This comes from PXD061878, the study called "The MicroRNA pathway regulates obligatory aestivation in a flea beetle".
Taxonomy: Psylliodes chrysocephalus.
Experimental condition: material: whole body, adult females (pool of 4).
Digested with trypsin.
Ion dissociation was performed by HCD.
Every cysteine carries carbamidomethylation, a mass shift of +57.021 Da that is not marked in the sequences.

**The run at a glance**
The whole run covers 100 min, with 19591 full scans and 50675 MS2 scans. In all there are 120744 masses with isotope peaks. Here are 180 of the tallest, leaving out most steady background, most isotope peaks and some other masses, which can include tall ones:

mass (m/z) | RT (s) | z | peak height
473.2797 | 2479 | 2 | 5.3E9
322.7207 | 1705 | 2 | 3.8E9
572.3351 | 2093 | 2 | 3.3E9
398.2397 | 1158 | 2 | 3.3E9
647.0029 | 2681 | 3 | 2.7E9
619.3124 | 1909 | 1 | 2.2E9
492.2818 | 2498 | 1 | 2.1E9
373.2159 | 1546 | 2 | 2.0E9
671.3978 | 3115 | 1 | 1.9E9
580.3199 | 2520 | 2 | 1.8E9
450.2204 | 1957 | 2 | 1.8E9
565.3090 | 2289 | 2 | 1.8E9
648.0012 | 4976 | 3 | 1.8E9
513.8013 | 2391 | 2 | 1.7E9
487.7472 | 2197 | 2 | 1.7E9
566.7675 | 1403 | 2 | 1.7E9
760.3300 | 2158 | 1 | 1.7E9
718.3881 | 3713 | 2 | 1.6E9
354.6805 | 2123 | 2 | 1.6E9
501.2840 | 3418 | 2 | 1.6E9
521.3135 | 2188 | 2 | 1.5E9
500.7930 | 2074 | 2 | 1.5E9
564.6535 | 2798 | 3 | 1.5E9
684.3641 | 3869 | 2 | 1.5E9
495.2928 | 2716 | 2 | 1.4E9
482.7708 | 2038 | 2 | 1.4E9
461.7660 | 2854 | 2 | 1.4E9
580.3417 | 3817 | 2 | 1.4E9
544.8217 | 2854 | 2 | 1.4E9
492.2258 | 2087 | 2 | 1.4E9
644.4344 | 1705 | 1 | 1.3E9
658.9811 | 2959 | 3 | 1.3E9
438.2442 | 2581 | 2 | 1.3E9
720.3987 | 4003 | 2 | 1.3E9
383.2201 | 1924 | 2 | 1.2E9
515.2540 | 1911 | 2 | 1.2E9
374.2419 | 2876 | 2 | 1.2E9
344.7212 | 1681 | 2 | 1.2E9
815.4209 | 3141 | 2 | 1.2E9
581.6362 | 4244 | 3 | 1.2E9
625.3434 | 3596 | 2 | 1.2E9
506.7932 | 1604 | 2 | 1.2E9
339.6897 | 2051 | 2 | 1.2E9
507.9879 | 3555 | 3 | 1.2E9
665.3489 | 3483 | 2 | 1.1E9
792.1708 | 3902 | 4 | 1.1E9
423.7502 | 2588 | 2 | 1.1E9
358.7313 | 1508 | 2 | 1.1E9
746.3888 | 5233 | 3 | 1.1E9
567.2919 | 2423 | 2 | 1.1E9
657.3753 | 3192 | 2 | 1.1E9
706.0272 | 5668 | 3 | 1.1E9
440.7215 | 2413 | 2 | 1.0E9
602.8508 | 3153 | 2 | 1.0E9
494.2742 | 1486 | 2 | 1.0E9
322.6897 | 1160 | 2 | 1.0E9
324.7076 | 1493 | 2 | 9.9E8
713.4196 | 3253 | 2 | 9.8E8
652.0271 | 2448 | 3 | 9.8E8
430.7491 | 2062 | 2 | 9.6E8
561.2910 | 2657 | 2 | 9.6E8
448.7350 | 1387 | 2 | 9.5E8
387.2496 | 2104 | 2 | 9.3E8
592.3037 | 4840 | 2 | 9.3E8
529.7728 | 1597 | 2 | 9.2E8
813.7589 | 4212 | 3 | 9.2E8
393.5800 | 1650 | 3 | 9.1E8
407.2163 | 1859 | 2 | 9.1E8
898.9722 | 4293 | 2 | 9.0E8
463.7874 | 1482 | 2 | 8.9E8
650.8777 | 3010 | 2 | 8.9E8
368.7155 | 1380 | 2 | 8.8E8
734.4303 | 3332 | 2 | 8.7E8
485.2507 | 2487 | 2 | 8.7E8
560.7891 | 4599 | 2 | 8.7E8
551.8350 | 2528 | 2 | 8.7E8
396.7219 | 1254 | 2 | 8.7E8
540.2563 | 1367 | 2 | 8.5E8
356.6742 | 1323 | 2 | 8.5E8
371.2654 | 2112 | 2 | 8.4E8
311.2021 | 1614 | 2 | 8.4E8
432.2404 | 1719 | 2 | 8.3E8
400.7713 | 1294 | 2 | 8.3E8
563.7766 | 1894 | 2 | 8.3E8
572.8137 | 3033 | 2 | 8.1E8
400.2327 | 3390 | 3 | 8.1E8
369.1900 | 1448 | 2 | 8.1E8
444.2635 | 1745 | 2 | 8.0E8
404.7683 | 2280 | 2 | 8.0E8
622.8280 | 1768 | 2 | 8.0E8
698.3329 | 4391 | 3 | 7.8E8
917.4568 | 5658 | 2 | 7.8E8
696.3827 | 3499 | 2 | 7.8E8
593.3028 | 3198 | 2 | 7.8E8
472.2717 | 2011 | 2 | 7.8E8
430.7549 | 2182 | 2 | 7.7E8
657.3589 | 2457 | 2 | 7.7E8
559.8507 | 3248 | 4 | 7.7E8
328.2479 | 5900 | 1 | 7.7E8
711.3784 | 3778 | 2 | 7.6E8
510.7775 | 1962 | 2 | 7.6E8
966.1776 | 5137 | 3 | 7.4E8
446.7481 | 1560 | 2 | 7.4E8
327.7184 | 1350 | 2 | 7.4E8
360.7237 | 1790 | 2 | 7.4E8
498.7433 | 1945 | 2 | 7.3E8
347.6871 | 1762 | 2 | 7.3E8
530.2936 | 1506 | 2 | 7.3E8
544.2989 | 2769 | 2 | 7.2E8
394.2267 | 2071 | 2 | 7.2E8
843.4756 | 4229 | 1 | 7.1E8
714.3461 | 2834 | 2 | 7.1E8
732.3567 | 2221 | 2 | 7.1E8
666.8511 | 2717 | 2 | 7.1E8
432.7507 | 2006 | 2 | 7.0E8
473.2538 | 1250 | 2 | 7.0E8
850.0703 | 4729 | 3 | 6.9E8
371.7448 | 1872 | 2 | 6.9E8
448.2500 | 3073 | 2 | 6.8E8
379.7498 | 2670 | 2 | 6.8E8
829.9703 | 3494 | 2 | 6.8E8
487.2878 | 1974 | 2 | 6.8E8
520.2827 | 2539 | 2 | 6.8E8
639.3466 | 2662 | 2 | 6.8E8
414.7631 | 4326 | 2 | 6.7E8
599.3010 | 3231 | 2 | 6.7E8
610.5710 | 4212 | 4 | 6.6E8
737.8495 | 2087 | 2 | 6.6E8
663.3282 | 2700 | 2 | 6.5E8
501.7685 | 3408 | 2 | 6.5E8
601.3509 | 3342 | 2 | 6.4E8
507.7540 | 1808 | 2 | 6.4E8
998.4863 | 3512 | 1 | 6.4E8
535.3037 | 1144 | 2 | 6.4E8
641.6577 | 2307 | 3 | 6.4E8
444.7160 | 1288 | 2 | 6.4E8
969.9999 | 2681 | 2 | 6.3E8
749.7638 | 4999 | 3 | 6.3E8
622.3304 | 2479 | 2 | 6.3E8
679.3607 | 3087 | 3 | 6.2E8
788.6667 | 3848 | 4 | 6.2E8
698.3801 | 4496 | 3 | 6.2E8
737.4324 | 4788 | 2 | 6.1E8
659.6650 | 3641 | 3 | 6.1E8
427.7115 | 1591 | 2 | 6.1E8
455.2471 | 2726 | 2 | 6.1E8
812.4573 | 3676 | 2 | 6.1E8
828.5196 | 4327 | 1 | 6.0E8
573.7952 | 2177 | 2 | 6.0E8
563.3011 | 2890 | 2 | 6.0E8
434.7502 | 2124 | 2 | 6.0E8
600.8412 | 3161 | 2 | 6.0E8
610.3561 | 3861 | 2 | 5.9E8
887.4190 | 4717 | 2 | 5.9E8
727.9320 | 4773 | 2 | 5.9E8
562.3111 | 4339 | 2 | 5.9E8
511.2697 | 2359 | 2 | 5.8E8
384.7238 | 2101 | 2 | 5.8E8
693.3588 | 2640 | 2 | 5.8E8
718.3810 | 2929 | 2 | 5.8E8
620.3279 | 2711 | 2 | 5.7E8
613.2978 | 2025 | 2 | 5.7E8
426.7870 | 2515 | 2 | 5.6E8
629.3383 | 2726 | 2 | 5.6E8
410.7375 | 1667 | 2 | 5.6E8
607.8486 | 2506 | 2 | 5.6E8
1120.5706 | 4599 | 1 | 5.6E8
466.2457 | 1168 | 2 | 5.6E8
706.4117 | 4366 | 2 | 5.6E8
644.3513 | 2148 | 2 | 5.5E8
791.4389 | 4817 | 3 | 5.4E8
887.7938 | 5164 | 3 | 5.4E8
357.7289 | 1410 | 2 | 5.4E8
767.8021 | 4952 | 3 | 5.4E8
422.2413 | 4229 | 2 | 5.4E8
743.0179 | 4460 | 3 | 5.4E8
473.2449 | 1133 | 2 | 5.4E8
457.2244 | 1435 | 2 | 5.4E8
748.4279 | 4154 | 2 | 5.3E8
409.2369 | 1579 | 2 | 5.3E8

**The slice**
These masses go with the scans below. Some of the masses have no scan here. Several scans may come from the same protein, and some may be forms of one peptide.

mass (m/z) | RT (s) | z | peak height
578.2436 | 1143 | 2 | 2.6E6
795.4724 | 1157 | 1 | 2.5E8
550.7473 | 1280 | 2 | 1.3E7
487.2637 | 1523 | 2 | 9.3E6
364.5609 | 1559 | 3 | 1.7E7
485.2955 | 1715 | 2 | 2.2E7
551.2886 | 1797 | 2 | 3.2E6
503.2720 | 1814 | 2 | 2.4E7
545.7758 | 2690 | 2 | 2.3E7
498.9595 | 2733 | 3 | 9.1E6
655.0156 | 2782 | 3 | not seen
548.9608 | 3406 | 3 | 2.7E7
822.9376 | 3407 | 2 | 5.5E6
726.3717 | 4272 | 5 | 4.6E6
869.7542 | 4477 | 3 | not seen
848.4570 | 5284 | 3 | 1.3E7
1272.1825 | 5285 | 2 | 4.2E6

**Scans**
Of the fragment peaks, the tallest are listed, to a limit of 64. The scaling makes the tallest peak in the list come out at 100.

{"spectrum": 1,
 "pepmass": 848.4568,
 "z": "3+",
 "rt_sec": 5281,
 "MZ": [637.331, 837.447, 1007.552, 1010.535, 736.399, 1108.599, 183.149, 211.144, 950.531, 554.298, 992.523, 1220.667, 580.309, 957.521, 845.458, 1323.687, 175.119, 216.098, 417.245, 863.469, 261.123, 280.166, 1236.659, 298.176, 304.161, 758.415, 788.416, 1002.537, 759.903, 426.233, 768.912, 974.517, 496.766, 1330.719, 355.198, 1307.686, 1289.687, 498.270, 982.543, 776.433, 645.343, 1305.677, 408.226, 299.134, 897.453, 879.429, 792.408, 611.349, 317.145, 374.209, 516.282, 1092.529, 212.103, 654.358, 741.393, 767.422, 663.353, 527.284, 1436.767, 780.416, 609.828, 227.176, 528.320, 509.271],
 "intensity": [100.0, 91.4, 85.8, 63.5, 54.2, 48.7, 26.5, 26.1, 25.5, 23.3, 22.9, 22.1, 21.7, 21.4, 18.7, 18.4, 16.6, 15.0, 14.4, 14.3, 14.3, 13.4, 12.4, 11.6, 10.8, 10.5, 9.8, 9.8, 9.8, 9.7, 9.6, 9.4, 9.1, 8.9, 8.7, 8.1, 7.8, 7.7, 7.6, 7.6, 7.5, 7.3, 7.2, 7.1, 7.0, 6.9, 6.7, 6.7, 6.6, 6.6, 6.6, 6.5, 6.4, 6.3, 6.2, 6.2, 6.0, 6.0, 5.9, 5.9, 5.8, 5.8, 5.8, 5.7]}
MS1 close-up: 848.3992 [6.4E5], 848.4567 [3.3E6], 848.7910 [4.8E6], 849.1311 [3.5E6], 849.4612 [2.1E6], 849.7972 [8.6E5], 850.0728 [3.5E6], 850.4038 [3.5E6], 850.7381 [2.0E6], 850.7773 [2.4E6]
Interpretation: LPLGFTFSFPLSQTGLTVGYLER, near certain
Protein: Phosphotransferase (PSYICH_LOCUS10601, A0A9P0GGU0)
Fragment assignments: 175.119 [y1]; 183.149 [a2]; 211.144 [b2]; 216.098 [SQ internal]; 280.166 [PLS-18 internal]; 298.176 [PLS internal]; 299.134 [SQT-18 internal]; 304.161 [y2]; 317.145 [SQT internal]; 417.245 [y3]; 426.233 [PLSQ internal]; 516.282 [PLGFT internal]; 527.284 [PLSQT internal]; 528.320 [b5]; 580.309 [y4]; 609.828 [y11-18^2]; 637.331 [y5]; 663.353 [PLGFTF internal]; 736.399 [y6]; 767.422 [y14^2]; 776.433 [b7]; 837.447 [y7]; 845.458 [b8-18]; 863.469 [b8]; 950.531 [y8]; 982.543 [a9]; 992.523 [b9-18]; 1007.552 [y9]; 1010.535 [b9]; 1108.599 [y10]; 1220.667 [b11]; 1236.659 [y11]; 1289.687 [b12-18]; 1305.677 [y12-18]; 1323.687 [y12]; 1436.767 [y13]

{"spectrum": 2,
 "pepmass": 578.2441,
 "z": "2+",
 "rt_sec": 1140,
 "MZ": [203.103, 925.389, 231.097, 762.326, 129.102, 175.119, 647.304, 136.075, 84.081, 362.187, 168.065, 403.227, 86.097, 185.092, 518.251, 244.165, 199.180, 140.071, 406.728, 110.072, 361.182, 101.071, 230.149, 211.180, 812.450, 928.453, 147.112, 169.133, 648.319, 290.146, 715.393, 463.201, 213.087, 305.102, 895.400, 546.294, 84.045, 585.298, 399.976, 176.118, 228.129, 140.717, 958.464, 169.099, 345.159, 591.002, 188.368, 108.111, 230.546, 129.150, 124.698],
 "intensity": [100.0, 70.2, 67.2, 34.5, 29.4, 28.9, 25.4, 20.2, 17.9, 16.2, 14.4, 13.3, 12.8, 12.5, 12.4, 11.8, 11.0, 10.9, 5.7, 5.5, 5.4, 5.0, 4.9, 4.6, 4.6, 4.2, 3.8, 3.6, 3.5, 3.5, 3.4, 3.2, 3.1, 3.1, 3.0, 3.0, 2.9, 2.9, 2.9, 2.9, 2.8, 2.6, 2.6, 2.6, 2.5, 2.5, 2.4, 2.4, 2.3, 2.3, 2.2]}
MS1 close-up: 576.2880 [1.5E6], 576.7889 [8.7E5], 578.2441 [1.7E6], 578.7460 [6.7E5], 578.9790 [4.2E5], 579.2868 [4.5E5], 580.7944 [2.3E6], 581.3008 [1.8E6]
Interpretation: TEYDEDIDR, near certain
Protein: Phosphotransferase (PSYICH_LOCUS10601, A0A9P0GGU0)
Fragment assignments: 84.045 [immonium E-18]; 86.097 [immonium L/I]; 136.075 [immonium Y]; 175.119 [y1]; 203.103 [a2]; 213.087 [b2-18]; 231.097 [b2]; 290.146 [y2]; 403.227 [y3]; 463.201 [y7^2]; 518.251 [y4]; 647.304 [y5]; 762.326 [y6]; 925.389 [y7]

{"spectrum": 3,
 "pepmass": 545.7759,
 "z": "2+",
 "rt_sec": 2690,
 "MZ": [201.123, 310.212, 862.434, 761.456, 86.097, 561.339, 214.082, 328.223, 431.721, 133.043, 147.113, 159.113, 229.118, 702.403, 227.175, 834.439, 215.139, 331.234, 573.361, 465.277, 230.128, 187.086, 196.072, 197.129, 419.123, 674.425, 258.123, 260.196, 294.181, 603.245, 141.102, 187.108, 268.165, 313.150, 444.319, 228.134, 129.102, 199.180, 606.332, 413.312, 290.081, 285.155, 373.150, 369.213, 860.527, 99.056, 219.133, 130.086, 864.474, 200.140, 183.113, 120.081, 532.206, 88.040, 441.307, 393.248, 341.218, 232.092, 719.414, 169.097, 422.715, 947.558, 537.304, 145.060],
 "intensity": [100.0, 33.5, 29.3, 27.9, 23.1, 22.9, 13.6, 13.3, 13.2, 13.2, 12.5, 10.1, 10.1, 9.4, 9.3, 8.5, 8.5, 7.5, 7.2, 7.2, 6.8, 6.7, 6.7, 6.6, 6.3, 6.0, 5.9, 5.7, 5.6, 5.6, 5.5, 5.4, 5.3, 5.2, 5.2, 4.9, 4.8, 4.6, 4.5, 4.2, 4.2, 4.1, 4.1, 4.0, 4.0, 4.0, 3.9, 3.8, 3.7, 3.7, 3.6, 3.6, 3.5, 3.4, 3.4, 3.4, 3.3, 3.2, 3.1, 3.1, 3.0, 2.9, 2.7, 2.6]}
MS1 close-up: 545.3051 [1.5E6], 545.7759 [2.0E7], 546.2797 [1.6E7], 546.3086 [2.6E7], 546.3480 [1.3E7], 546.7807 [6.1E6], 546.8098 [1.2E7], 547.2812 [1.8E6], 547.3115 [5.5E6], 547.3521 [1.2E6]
Interpretation: DICEELALK, near certain
Protein: Phosphotransferase (PSYICH_LOCUS10601, A0A9P0GGU0)
Fragment assignments: 86.097 [immonium L/I]; 88.040 [a1]; 129.102 [y1-18]; 130.086 [y1-17]; 133.043 [immonium C(cam)]; 147.113 [y1]; 201.123 [a2]; 229.118 [b2]; 260.196 [y2]; 290.081 [CE internal]; 331.234 [y3]; 419.123 [CEE internal]; 422.715 [y7-18^2]; 431.721 [y7^2]; 444.319 [y4]; 532.206 [ICEE internal]; 573.361 [y5]; 702.403 [y6]; 862.434 [y7]
Apparently also in the isolation window: GSSVSLPAVFK (2+, m/z 546.31): 145.060 [b2]; 232.092 [b3]; 294.181 [y2]; 393.248 [y3]; 561.339 [y5]; 674.425 [y6]; 761.456 [y7]; 860.527 [y8]; 947.558 [y9]

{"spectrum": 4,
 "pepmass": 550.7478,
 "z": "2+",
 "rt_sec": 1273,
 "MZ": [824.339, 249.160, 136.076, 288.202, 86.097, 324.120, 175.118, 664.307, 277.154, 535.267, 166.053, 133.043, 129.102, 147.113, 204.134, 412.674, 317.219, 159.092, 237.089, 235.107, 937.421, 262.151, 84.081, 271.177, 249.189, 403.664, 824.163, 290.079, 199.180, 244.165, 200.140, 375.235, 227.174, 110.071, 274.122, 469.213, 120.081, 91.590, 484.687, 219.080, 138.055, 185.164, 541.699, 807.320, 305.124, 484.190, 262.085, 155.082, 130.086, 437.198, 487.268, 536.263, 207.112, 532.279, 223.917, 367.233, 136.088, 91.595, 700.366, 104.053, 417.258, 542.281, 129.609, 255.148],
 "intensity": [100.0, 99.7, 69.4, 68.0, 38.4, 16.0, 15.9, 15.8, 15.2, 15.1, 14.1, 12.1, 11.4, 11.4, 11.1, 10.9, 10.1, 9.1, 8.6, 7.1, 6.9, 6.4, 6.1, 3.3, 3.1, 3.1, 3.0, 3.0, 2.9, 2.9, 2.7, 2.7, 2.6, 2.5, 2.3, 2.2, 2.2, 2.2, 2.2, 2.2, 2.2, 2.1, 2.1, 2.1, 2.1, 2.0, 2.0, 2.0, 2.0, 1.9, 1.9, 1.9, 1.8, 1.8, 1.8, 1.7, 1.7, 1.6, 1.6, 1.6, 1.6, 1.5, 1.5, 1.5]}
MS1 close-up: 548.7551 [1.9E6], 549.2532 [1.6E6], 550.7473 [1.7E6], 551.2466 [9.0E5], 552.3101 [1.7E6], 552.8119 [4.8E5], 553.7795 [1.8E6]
Interpretation: YICECISR, near certain
Protein: Phosphotransferase (PSYICH_LOCUS10601, A0A9P0GGU0)
Fragment assignments: 86.097 [immonium L/I]; 133.043 [immonium C(cam)]; 136.076 [immonium Y]; 175.118 [y1]; 249.160 [a2]; 262.085 [CE-28 internal]; 262.151 [y2]; 274.122 [IC internal]; 277.154 [b2]; 290.079 [CE internal]; 375.235 [y3]; 403.664 [y6-18^2]; 412.674 [y6^2]; 469.213 [y7^2]; 535.267 [y4]; 664.307 [y5]; 807.320 [y6-17]; 824.339 [y6]; 937.421 [y7]

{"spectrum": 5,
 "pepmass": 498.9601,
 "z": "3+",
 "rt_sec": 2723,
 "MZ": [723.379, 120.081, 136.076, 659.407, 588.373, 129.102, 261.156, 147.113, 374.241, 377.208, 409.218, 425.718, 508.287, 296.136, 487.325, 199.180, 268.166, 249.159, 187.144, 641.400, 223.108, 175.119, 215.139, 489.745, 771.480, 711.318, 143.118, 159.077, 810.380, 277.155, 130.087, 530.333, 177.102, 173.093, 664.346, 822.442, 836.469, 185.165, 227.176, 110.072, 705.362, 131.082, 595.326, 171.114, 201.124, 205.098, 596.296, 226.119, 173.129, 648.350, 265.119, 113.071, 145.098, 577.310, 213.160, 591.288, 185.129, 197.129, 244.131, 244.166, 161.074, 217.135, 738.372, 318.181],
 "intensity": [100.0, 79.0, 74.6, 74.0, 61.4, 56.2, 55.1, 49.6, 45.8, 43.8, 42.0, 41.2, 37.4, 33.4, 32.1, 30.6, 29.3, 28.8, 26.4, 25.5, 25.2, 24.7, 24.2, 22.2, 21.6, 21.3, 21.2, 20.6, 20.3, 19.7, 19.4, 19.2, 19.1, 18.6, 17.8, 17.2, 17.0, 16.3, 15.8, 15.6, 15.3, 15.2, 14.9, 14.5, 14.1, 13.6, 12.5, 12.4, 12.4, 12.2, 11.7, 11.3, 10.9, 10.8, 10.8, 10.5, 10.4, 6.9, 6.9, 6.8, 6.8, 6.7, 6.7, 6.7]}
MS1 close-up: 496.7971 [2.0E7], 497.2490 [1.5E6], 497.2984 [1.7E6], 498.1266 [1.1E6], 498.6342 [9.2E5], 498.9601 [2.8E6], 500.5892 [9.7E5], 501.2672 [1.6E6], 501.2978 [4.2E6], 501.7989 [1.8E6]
Interpretation: SAHLVSAGLATLLNK, near certain
Protein: Phosphotransferase (PSYICH_LOCUS10601, A0A9P0GGU0)
Fragment assignments: 110.072 [immonium H]; 129.102 [y1-18]; 130.087 [y1-17]; 131.082 [y2^2]; 143.118 [GL-28 internal]; 145.098 [AT-28 internal]; 147.113 [y1]; 159.077 [b2]; 171.114 [GL internal]; 173.093 [AT internal]; 185.129 [LA internal]; 185.165 [LV-28 internal]; 187.144 [TL-28 internal]; 197.129 [TL-18 internal]; 199.180 [LL-28 internal]; 213.160 [LV internal]; 215.139 [TL internal]; 227.176 [LL internal]; 244.131 [y2-17]; 244.166 [y4^2]; 261.156 [y2]; 296.136 [b3]; 374.241 [y3]; 409.218 [b4]; 487.325 [y4]; 508.287 [b5]; 577.310 [b6-18]; 588.373 [y5]; 595.326 [b6]; 641.400 [y6-18]; 648.350 [b7-18]; 659.407 [y6]; 705.362 [b8-18]; 723.379 [b8]; 836.469 [b9]

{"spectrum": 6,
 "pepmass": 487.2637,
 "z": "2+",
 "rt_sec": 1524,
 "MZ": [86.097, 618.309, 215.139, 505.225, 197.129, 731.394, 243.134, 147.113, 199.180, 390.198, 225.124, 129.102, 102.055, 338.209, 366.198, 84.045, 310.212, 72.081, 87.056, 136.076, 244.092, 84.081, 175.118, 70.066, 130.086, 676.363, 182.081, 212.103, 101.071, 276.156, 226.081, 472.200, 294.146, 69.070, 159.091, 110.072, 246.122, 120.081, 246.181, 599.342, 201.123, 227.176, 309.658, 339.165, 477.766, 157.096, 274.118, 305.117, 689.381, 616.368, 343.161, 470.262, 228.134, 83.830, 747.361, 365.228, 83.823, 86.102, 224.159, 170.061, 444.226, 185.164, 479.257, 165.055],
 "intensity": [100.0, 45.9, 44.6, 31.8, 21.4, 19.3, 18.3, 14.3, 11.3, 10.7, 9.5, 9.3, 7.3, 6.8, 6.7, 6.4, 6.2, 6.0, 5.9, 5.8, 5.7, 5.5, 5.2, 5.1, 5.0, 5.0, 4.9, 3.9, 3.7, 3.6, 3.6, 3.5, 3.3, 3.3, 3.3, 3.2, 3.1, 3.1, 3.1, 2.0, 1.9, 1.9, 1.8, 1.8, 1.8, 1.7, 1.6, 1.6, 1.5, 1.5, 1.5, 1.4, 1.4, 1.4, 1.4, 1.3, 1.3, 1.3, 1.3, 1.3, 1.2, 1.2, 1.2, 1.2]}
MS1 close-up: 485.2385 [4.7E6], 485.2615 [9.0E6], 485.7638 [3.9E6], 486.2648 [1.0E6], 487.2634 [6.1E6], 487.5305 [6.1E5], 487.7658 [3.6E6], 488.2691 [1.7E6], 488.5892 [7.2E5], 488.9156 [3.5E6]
Interpretation: ELILDNEK, near certain
Protein: Phosphotransferase (PSYICH_LOCUS10601, A0A9P0GGU0)
Fragment assignments: 84.045 [immonium E-18]; 84.081 [immonium K-17]; 86.097 [immonium L/I]; 87.056 [immonium N]; 102.055 [a1]; 129.102 [y1-18]; 130.086 [y1-17]; 147.113 [y1]; 199.180 [LI-28 internal]; 215.139 [a2]; 225.124 [b2-18]; 226.081 [NE-18 internal]; 227.176 [LI internal]; 243.134 [b2]; 244.092 [NE internal]; 276.156 [y2]; 309.658 [y5^2]; 338.209 [b3-18]; 343.161 [LDN internal]; 366.198 [y6^2]; 390.198 [y3]; 472.200 [LDNE internal]; 505.225 [y4]; 618.309 [y5]; 731.394 [y6]

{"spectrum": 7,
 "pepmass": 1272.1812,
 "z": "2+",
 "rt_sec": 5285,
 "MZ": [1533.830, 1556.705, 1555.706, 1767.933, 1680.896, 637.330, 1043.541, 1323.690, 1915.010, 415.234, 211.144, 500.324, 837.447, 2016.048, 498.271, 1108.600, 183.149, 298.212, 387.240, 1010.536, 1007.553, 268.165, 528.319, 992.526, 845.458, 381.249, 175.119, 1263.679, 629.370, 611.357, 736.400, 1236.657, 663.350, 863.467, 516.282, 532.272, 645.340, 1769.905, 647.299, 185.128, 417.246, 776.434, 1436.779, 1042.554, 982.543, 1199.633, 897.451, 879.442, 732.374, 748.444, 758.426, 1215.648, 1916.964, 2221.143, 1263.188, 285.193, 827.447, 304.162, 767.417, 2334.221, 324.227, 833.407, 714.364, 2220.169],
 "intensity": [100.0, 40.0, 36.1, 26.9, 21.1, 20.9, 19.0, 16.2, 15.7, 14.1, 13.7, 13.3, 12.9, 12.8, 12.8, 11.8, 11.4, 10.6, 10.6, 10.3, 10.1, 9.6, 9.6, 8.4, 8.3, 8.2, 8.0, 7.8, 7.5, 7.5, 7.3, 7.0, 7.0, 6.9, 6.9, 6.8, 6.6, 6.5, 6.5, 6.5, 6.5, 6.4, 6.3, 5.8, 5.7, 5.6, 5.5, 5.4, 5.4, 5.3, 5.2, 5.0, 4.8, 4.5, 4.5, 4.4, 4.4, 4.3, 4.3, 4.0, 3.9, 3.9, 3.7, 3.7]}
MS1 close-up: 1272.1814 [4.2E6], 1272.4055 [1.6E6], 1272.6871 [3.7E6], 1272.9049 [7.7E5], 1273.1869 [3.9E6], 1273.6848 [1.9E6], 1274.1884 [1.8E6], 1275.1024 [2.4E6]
Same neutral mass as scan 1, in a different charge state and at about the same time. The peaks in common include scan 1's y6, y7, y9, y10, y11, y12, y13 and y14^2.
Interpretation: LPLGFTFSFPLSQTGLTVGYLER, near certain
Protein: Phosphotransferase (PSYICH_LOCUS10601, A0A9P0GGU0)
Fragment assignments: 175.119 [y1]; 183.149 [a2]; 211.144 [b2]; 268.165 [PLG internal]; 304.162 [y2]; 324.227 [b3]; 381.249 [b4]; 415.234 [PLGF internal]; 417.246 [y3]; 500.324 [a5]; 516.282 [PLGFT internal]; 528.319 [b5]; 611.357 [b6-18]; 629.370 [b6]; 637.330 [y5]; 663.350 [PLGFTF internal]; 736.400 [y6]; 748.444 [a7]; 758.426 [b7-18]; 767.417 [y14^2]; 776.434 [b7]; 837.447 [y7]; 845.458 [b8-18]; 863.467 [b8]; 982.543 [a9]; 992.526 [b9-18]; 1007.553 [y9]; 1010.536 [b9]; 1108.600 [y10]; 1215.648 [y22^2]; 1236.657 [y11]; 1263.188 [p-18^2]; 1263.679 [p-17^2]; 1323.690 [y12]; 1436.779 [y13]; 1533.830 [y14]; 1680.896 [y15]; 1767.933 [y16]; 1915.010 [y17]; 2016.048 [y18]

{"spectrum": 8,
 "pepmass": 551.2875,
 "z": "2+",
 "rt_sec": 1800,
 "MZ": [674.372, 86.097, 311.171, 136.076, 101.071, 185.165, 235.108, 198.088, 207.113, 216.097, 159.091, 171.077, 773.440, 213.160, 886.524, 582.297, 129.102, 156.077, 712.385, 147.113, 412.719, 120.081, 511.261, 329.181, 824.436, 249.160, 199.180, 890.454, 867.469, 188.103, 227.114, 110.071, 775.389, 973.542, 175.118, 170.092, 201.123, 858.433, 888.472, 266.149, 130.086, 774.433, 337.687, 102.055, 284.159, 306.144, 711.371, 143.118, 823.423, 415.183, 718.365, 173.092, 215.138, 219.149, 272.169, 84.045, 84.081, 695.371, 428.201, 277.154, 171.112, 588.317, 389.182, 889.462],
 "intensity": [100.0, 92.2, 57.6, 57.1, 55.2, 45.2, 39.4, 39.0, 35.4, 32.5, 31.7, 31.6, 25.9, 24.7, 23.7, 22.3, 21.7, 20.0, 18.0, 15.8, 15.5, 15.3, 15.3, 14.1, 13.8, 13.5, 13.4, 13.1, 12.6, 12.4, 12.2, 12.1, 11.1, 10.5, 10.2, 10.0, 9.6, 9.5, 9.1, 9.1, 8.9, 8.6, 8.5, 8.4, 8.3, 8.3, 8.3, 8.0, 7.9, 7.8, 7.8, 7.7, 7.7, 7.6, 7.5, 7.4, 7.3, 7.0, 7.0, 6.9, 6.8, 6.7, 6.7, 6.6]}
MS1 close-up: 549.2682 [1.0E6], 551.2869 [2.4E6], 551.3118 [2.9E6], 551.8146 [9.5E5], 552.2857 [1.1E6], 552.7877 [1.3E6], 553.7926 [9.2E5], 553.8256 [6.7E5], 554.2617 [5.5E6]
Interpretation: not identified

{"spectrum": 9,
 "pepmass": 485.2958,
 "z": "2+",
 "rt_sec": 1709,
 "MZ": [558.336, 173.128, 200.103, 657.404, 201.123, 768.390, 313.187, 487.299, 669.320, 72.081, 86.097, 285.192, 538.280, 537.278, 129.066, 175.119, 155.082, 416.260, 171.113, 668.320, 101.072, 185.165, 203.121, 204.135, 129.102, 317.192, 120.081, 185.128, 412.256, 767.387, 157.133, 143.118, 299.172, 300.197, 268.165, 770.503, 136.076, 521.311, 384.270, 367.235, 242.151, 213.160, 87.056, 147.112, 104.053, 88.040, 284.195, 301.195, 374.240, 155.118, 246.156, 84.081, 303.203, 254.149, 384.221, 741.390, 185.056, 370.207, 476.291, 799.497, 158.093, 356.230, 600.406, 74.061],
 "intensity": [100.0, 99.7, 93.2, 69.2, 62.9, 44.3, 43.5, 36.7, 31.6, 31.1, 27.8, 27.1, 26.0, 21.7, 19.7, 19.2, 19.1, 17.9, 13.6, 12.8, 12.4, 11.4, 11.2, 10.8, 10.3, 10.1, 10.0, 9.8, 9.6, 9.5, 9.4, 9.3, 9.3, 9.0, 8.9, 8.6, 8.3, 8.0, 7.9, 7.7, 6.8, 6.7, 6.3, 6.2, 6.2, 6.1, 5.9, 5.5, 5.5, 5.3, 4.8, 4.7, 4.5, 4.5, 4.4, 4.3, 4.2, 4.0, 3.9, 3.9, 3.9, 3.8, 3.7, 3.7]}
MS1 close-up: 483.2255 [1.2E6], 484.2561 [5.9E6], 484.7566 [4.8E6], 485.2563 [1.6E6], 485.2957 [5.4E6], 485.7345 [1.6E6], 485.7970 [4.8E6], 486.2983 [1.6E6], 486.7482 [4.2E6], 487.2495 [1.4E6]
Interpretation: GAALVAAVAAR, near certain
Protein: Phosphotransferase (PSYICH_LOCUS10601, A0A9P0GGU0)
Fragment assignments: 72.081 [immonium V]; 86.097 [immonium L/I]; 101.072 [a2]; 129.066 [b2]; 157.133 [AL-28 internal]; 158.093 [y1-17]; 175.119 [y1]; 185.128 [AL internal]; 185.165 [LV-28 internal]; 200.103 [b3]; 213.160 [LV internal]; 246.156 [y2]; 284.195 [ALV internal]; 285.192 [a4]; 313.187 [b4]; 317.192 [y3]; 412.256 [b5]; 416.260 [y4]; 476.291 [p-18^2]; 487.299 [y5]; 558.336 [y6]; 657.404 [y7]
Apparently also in the isolation window: VAAQAILVGK (2+, m/z 485.31): 147.112 [y1]; 171.113 [b2]; 204.135 [y2]; 242.151 [b3]; 303.203 [y3]; 370.207 [b4]; 600.406 [y6]

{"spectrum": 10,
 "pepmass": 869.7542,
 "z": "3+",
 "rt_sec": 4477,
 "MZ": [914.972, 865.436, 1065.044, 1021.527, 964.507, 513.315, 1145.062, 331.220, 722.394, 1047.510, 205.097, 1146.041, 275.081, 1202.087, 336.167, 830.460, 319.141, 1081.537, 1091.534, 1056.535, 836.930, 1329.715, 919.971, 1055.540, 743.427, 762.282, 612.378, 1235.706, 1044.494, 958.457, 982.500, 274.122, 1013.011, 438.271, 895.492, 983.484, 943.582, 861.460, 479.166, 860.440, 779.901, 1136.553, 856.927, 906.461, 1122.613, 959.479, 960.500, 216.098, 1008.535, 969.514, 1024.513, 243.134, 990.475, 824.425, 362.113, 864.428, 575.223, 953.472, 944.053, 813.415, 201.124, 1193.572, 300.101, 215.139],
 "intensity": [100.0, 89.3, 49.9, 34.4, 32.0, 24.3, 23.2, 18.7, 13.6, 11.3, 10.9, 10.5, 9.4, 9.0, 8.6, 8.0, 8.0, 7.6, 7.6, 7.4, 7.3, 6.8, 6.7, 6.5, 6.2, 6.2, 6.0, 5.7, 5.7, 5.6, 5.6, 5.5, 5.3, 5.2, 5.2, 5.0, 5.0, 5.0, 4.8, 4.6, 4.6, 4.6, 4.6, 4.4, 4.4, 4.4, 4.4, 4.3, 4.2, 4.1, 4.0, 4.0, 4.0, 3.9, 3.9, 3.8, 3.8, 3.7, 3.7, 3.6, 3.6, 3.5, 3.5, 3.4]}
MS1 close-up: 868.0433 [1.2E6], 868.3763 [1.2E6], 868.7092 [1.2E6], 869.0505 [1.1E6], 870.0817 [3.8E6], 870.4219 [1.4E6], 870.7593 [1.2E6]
Interpretation: GFNCSNVVGNDVVQMLNEAIDRR, near certain
Protein: Phosphotransferase (PSYICH_LOCUS10601, A0A9P0GGU0)
Fragment assignments: 205.097 [b2]; 275.081 [NC internal]; 319.141 [b3]; 331.220 [y2]; 362.113 [NCS internal]; 479.166 [b4]; 722.394 [y12^2]; 762.282 [b7-17]; 779.901 [y13^2]; 836.930 [y14^2]; 856.927 [y15-17^2]; 865.436 [y15^2]; 906.461 [y16-17^2]; 914.972 [y16^2]; 964.507 [y17^2]; 969.514 [y8-17]; 1013.011 [y18-17^2]; 1021.527 [y18^2]; 1056.535 [y19-17^2]; 1065.044 [y19^2]; 1136.553 [y20-17^2]; 1145.062 [y20^2]; 1193.572 [y21-17^2]; 1202.087 [y21^2]

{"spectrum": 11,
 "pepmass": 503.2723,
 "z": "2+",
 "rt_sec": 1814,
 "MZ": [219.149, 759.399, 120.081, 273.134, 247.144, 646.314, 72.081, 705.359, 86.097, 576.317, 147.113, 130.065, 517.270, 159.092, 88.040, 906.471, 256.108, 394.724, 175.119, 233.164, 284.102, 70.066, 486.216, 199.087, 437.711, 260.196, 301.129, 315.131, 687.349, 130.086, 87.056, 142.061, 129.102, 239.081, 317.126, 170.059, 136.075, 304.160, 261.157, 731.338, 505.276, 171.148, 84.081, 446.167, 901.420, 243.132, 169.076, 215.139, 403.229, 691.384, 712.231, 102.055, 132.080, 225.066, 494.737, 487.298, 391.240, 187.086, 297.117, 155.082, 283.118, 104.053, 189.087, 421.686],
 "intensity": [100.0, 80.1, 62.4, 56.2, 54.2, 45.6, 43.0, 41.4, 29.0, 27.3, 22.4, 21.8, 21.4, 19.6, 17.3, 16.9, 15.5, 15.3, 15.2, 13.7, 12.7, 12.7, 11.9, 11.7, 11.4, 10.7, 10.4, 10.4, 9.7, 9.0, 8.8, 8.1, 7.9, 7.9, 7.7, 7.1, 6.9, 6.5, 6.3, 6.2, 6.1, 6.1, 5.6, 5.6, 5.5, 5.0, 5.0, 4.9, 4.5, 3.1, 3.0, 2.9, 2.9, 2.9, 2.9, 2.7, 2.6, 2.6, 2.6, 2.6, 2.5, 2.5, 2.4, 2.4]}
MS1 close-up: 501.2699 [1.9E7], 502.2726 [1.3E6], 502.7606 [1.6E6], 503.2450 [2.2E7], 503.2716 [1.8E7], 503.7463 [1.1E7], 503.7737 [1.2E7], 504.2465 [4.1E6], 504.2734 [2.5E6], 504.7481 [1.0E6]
Interpretation: VFLENVER, near certain
Protein: Phosphotransferase (PSYICH_LOCUS10601, A0A9P0GGU0)
Fragment assignments: 72.081 [immonium V]; 86.097 [immonium L/I]; 87.056 [immonium N]; 102.055 [immonium E]; 120.081 [immonium F]; 175.119 [y1]; 215.139 [LE-28 internal]; 219.149 [a2]; 233.164 [FL-28 internal]; 243.132 [LE internal]; 247.144 [b2]; 261.157 [FL internal]; 304.160 [y2]; 403.229 [y3]; 517.270 [y4]; 646.314 [y5]; 759.399 [y6]; 906.471 [y7]
Apparently also in the isolation window: NWEANMIK (2+, m/z 503.24): 147.113 [y1]; 260.196 [y2]; 301.129 [b2]; 391.240 [y3]; 505.276 [y4]; 576.317 [y5]; 705.359 [y6]

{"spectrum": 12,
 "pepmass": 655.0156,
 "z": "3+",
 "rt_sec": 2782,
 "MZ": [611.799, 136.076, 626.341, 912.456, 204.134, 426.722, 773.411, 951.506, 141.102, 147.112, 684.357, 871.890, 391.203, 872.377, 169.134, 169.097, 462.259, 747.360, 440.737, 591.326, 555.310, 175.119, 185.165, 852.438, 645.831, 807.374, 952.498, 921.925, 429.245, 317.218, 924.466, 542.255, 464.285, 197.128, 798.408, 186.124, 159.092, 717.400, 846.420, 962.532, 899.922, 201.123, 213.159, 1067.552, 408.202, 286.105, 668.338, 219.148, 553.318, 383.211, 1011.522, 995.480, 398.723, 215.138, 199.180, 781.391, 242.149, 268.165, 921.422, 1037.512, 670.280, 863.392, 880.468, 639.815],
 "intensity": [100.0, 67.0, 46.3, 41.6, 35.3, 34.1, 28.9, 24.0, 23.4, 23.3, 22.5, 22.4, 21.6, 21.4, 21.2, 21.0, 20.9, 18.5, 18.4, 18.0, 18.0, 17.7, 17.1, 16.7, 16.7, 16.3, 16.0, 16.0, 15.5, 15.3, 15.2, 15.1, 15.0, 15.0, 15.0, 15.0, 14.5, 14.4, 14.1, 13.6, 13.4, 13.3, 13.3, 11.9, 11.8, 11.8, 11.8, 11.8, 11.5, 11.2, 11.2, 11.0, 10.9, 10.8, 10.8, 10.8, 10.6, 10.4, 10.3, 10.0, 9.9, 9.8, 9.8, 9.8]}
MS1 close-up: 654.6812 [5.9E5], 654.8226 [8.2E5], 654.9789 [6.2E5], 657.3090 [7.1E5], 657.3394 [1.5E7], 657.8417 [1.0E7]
Interpretation: APVVSHFNVVNNGYFIGK picked at isotope +1, near certain
Protein: Medium-chain acyl-CoA ligase ACSF2, mitochondrial (PSYICH_LOCUS2511, A0A9P0CKV7)
Fragment assignments: 136.076 [immonium Y]; 141.102 [a2]; 147.112 [y1]; 169.097 [b2]; 186.124 [y2-18]; 204.134 [y2]; 268.165 [b3]; 317.218 [y3]; 391.203 [y7-17^2]; 426.722 [b8^2]; 464.285 [y4]; 591.326 [b6]; 668.338 [b13^2]; 781.391 [y7-17]; 798.408 [y7]; 852.438 [b8]; 912.456 [y8]; 951.506 [b9]; 1011.522 [y9]

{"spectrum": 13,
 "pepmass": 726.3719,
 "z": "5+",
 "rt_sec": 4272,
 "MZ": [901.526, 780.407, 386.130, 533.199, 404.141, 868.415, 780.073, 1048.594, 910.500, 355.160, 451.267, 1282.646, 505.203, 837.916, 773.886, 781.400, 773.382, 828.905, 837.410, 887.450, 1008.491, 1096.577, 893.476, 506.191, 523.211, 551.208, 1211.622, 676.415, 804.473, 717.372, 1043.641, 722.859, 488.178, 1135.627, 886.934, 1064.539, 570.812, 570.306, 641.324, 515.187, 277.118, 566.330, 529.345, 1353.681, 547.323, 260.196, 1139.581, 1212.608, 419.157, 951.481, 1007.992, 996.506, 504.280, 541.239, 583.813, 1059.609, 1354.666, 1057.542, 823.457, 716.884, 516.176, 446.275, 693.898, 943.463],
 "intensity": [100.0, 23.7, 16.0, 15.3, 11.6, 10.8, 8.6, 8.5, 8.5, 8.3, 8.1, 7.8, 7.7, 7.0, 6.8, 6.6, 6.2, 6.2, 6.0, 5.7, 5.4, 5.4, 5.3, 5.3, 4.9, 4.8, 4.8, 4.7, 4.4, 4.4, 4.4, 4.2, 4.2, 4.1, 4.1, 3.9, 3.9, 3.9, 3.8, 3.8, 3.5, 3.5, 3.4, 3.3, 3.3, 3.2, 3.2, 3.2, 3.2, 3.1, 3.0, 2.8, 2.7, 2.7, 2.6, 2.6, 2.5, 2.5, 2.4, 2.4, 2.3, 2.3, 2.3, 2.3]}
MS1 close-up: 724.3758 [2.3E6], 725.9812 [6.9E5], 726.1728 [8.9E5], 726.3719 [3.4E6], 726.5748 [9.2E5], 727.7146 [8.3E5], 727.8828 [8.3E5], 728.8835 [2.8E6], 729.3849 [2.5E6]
Interpretation: not identified

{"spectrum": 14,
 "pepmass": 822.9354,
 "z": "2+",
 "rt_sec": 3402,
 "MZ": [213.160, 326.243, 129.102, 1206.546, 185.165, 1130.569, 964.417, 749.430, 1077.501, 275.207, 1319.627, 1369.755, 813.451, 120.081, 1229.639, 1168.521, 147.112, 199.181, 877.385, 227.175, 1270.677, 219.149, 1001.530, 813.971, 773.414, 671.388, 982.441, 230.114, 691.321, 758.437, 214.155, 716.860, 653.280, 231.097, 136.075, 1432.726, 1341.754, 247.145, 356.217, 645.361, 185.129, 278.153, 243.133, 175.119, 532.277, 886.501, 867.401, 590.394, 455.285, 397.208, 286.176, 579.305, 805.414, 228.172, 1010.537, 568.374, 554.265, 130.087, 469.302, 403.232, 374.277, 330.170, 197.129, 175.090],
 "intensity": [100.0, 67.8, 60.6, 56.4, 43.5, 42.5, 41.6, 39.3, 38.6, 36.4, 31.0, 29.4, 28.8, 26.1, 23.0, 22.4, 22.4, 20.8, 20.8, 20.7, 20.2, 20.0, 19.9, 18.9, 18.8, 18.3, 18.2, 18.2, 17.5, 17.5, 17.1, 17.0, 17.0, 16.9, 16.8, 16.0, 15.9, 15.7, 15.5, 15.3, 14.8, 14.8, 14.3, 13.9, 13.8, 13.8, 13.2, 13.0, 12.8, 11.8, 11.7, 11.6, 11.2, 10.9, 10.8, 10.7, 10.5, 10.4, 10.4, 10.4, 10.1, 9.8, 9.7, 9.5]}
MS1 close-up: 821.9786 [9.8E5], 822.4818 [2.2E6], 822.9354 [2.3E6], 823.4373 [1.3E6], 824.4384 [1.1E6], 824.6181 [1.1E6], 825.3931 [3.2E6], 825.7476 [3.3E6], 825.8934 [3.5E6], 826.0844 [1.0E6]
Interpretation: VLLIELSGEHFEMK, near certain
Protein: Phosphotransferase (PSYICH_LOCUS10601, A0A9P0GGU0)
Fragment assignments: 120.081 [immonium F]; 129.102 [y1-18]; 130.087 [y1-17]; 147.112 [y1]; 185.165 [a2]; 199.181 [LL-28 internal]; 213.160 [b2]; 227.175 [LL internal]; 243.133 [IE internal]; 278.153 [y2]; 326.243 [b3]; 356.217 [LIE internal]; 469.302 [LLIE internal]; 554.265 [y4]; 568.374 [b5]; 691.321 [y5]; 716.860 [y12^2]; 877.385 [y7]; 964.417 [y8]; 1077.501 [y9]; 1206.546 [y10]; 1319.627 [y11]

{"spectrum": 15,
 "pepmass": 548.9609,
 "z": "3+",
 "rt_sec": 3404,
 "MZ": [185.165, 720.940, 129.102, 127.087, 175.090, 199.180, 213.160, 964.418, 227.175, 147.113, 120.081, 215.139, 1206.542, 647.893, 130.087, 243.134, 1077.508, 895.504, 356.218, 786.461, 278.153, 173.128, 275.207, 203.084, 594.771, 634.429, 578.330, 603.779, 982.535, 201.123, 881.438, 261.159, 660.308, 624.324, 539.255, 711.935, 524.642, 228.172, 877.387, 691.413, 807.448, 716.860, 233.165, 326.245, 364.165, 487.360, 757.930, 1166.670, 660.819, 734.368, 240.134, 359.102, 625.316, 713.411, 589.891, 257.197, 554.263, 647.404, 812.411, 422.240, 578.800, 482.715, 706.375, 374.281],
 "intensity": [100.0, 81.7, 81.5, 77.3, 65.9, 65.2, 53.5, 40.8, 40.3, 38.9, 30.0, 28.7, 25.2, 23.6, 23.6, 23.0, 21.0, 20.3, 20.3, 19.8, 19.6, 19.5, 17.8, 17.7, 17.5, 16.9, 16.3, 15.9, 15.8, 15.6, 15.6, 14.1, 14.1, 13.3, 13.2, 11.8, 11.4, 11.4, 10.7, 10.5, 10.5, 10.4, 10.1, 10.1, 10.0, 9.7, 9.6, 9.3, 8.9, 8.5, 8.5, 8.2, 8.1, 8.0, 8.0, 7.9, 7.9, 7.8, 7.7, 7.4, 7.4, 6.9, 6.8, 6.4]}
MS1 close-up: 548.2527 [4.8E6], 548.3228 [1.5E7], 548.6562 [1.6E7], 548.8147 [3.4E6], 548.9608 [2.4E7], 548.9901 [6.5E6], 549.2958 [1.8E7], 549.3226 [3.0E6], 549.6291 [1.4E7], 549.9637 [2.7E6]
The same neutral mass as scan 14, at another charge and at about the same time. Shared peaks include scan 14's y1, y2, y4, y7, y8, y9, y10 and y12^2.
Interpretation: VLLIELSGEHFEMK, near certain
Protein: Phosphotransferase (PSYICH_LOCUS10601, A0A9P0GGU0)
Fragment assignments: 120.081 [immonium F]; 129.102 [y1-18]; 130.087 [y1-17]; 147.113 [y1]; 185.165 [a2]; 213.160 [b2]; 278.153 [y2]; 326.245 [b3]; 356.218 [LIE internal]; 482.715 [y8^2]; 539.255 [y9^2]; 554.263 [y4]; 594.771 [y10-18^2]; 603.779 [y10^2]; 716.860 [y12^2]; 877.387 [y7]; 964.418 [y8]; 1077.508 [y9]; 1206.542 [y10]

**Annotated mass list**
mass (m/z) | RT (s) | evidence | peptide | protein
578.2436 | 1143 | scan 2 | TEYDEDIDR | Phosphotransferase (A0A9P0GGU0)
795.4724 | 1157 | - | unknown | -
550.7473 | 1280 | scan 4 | YICECISR | Phosphotransferase (A0A9P0GGU0)
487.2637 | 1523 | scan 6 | ELILDNEK | Phosphotransferase (A0A9P0GGU0)
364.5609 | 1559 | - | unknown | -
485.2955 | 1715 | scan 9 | GAALVAAVAAR | Phosphotransferase (A0A9P0GGU0)
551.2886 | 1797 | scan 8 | unknown | -
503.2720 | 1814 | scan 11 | VFLENVER | Phosphotransferase (A0A9P0GGU0)
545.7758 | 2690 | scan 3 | DICEELALK | Phosphotransferase (A0A9P0GGU0)
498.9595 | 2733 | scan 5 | SAHLVSAGLATLLNK | Phosphotransferase (A0A9P0GGU0)
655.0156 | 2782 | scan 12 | APVVSHFNVVNNGYFIGK picked at isotope +1 | Medium-chain acyl-CoA ligase ACSF2, mitochondrial (A0A9P0CKV7)
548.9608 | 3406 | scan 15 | VLLIELSGEHFEMK | Phosphotransferase (A0A9P0GGU0)
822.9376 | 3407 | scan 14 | VLLIELSGEHFEMK | Phosphotransferase (A0A9P0GGU0)
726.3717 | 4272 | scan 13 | unknown | -
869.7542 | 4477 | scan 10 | GFNCSNVVGNDVVQMLNEAIDRR | Phosphotransferase (A0A9P0GGU0)
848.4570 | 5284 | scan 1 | LPLGFTFSFPLSQTGLTVGYLER | Phosphotransferase (A0A9P0GGU0)
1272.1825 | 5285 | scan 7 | LPLGFTFSFPLSQTGLTVGYLER | Phosphotransferase (A0A9P0GGU0)

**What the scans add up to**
- Scans 1, 2, 3, 4, 5, 6, 7, 9, 10, 11, 14 and 15: 10 peptides of Phosphotransferase (PSYICH_LOCUS10601, A0A9P0GGU0). These scans cover residues 27-34, 41-48, 91-104, 144-166, 170-192, 274-282, 354-362, 374-381, 383-397 and 448-458 of its 466 residues.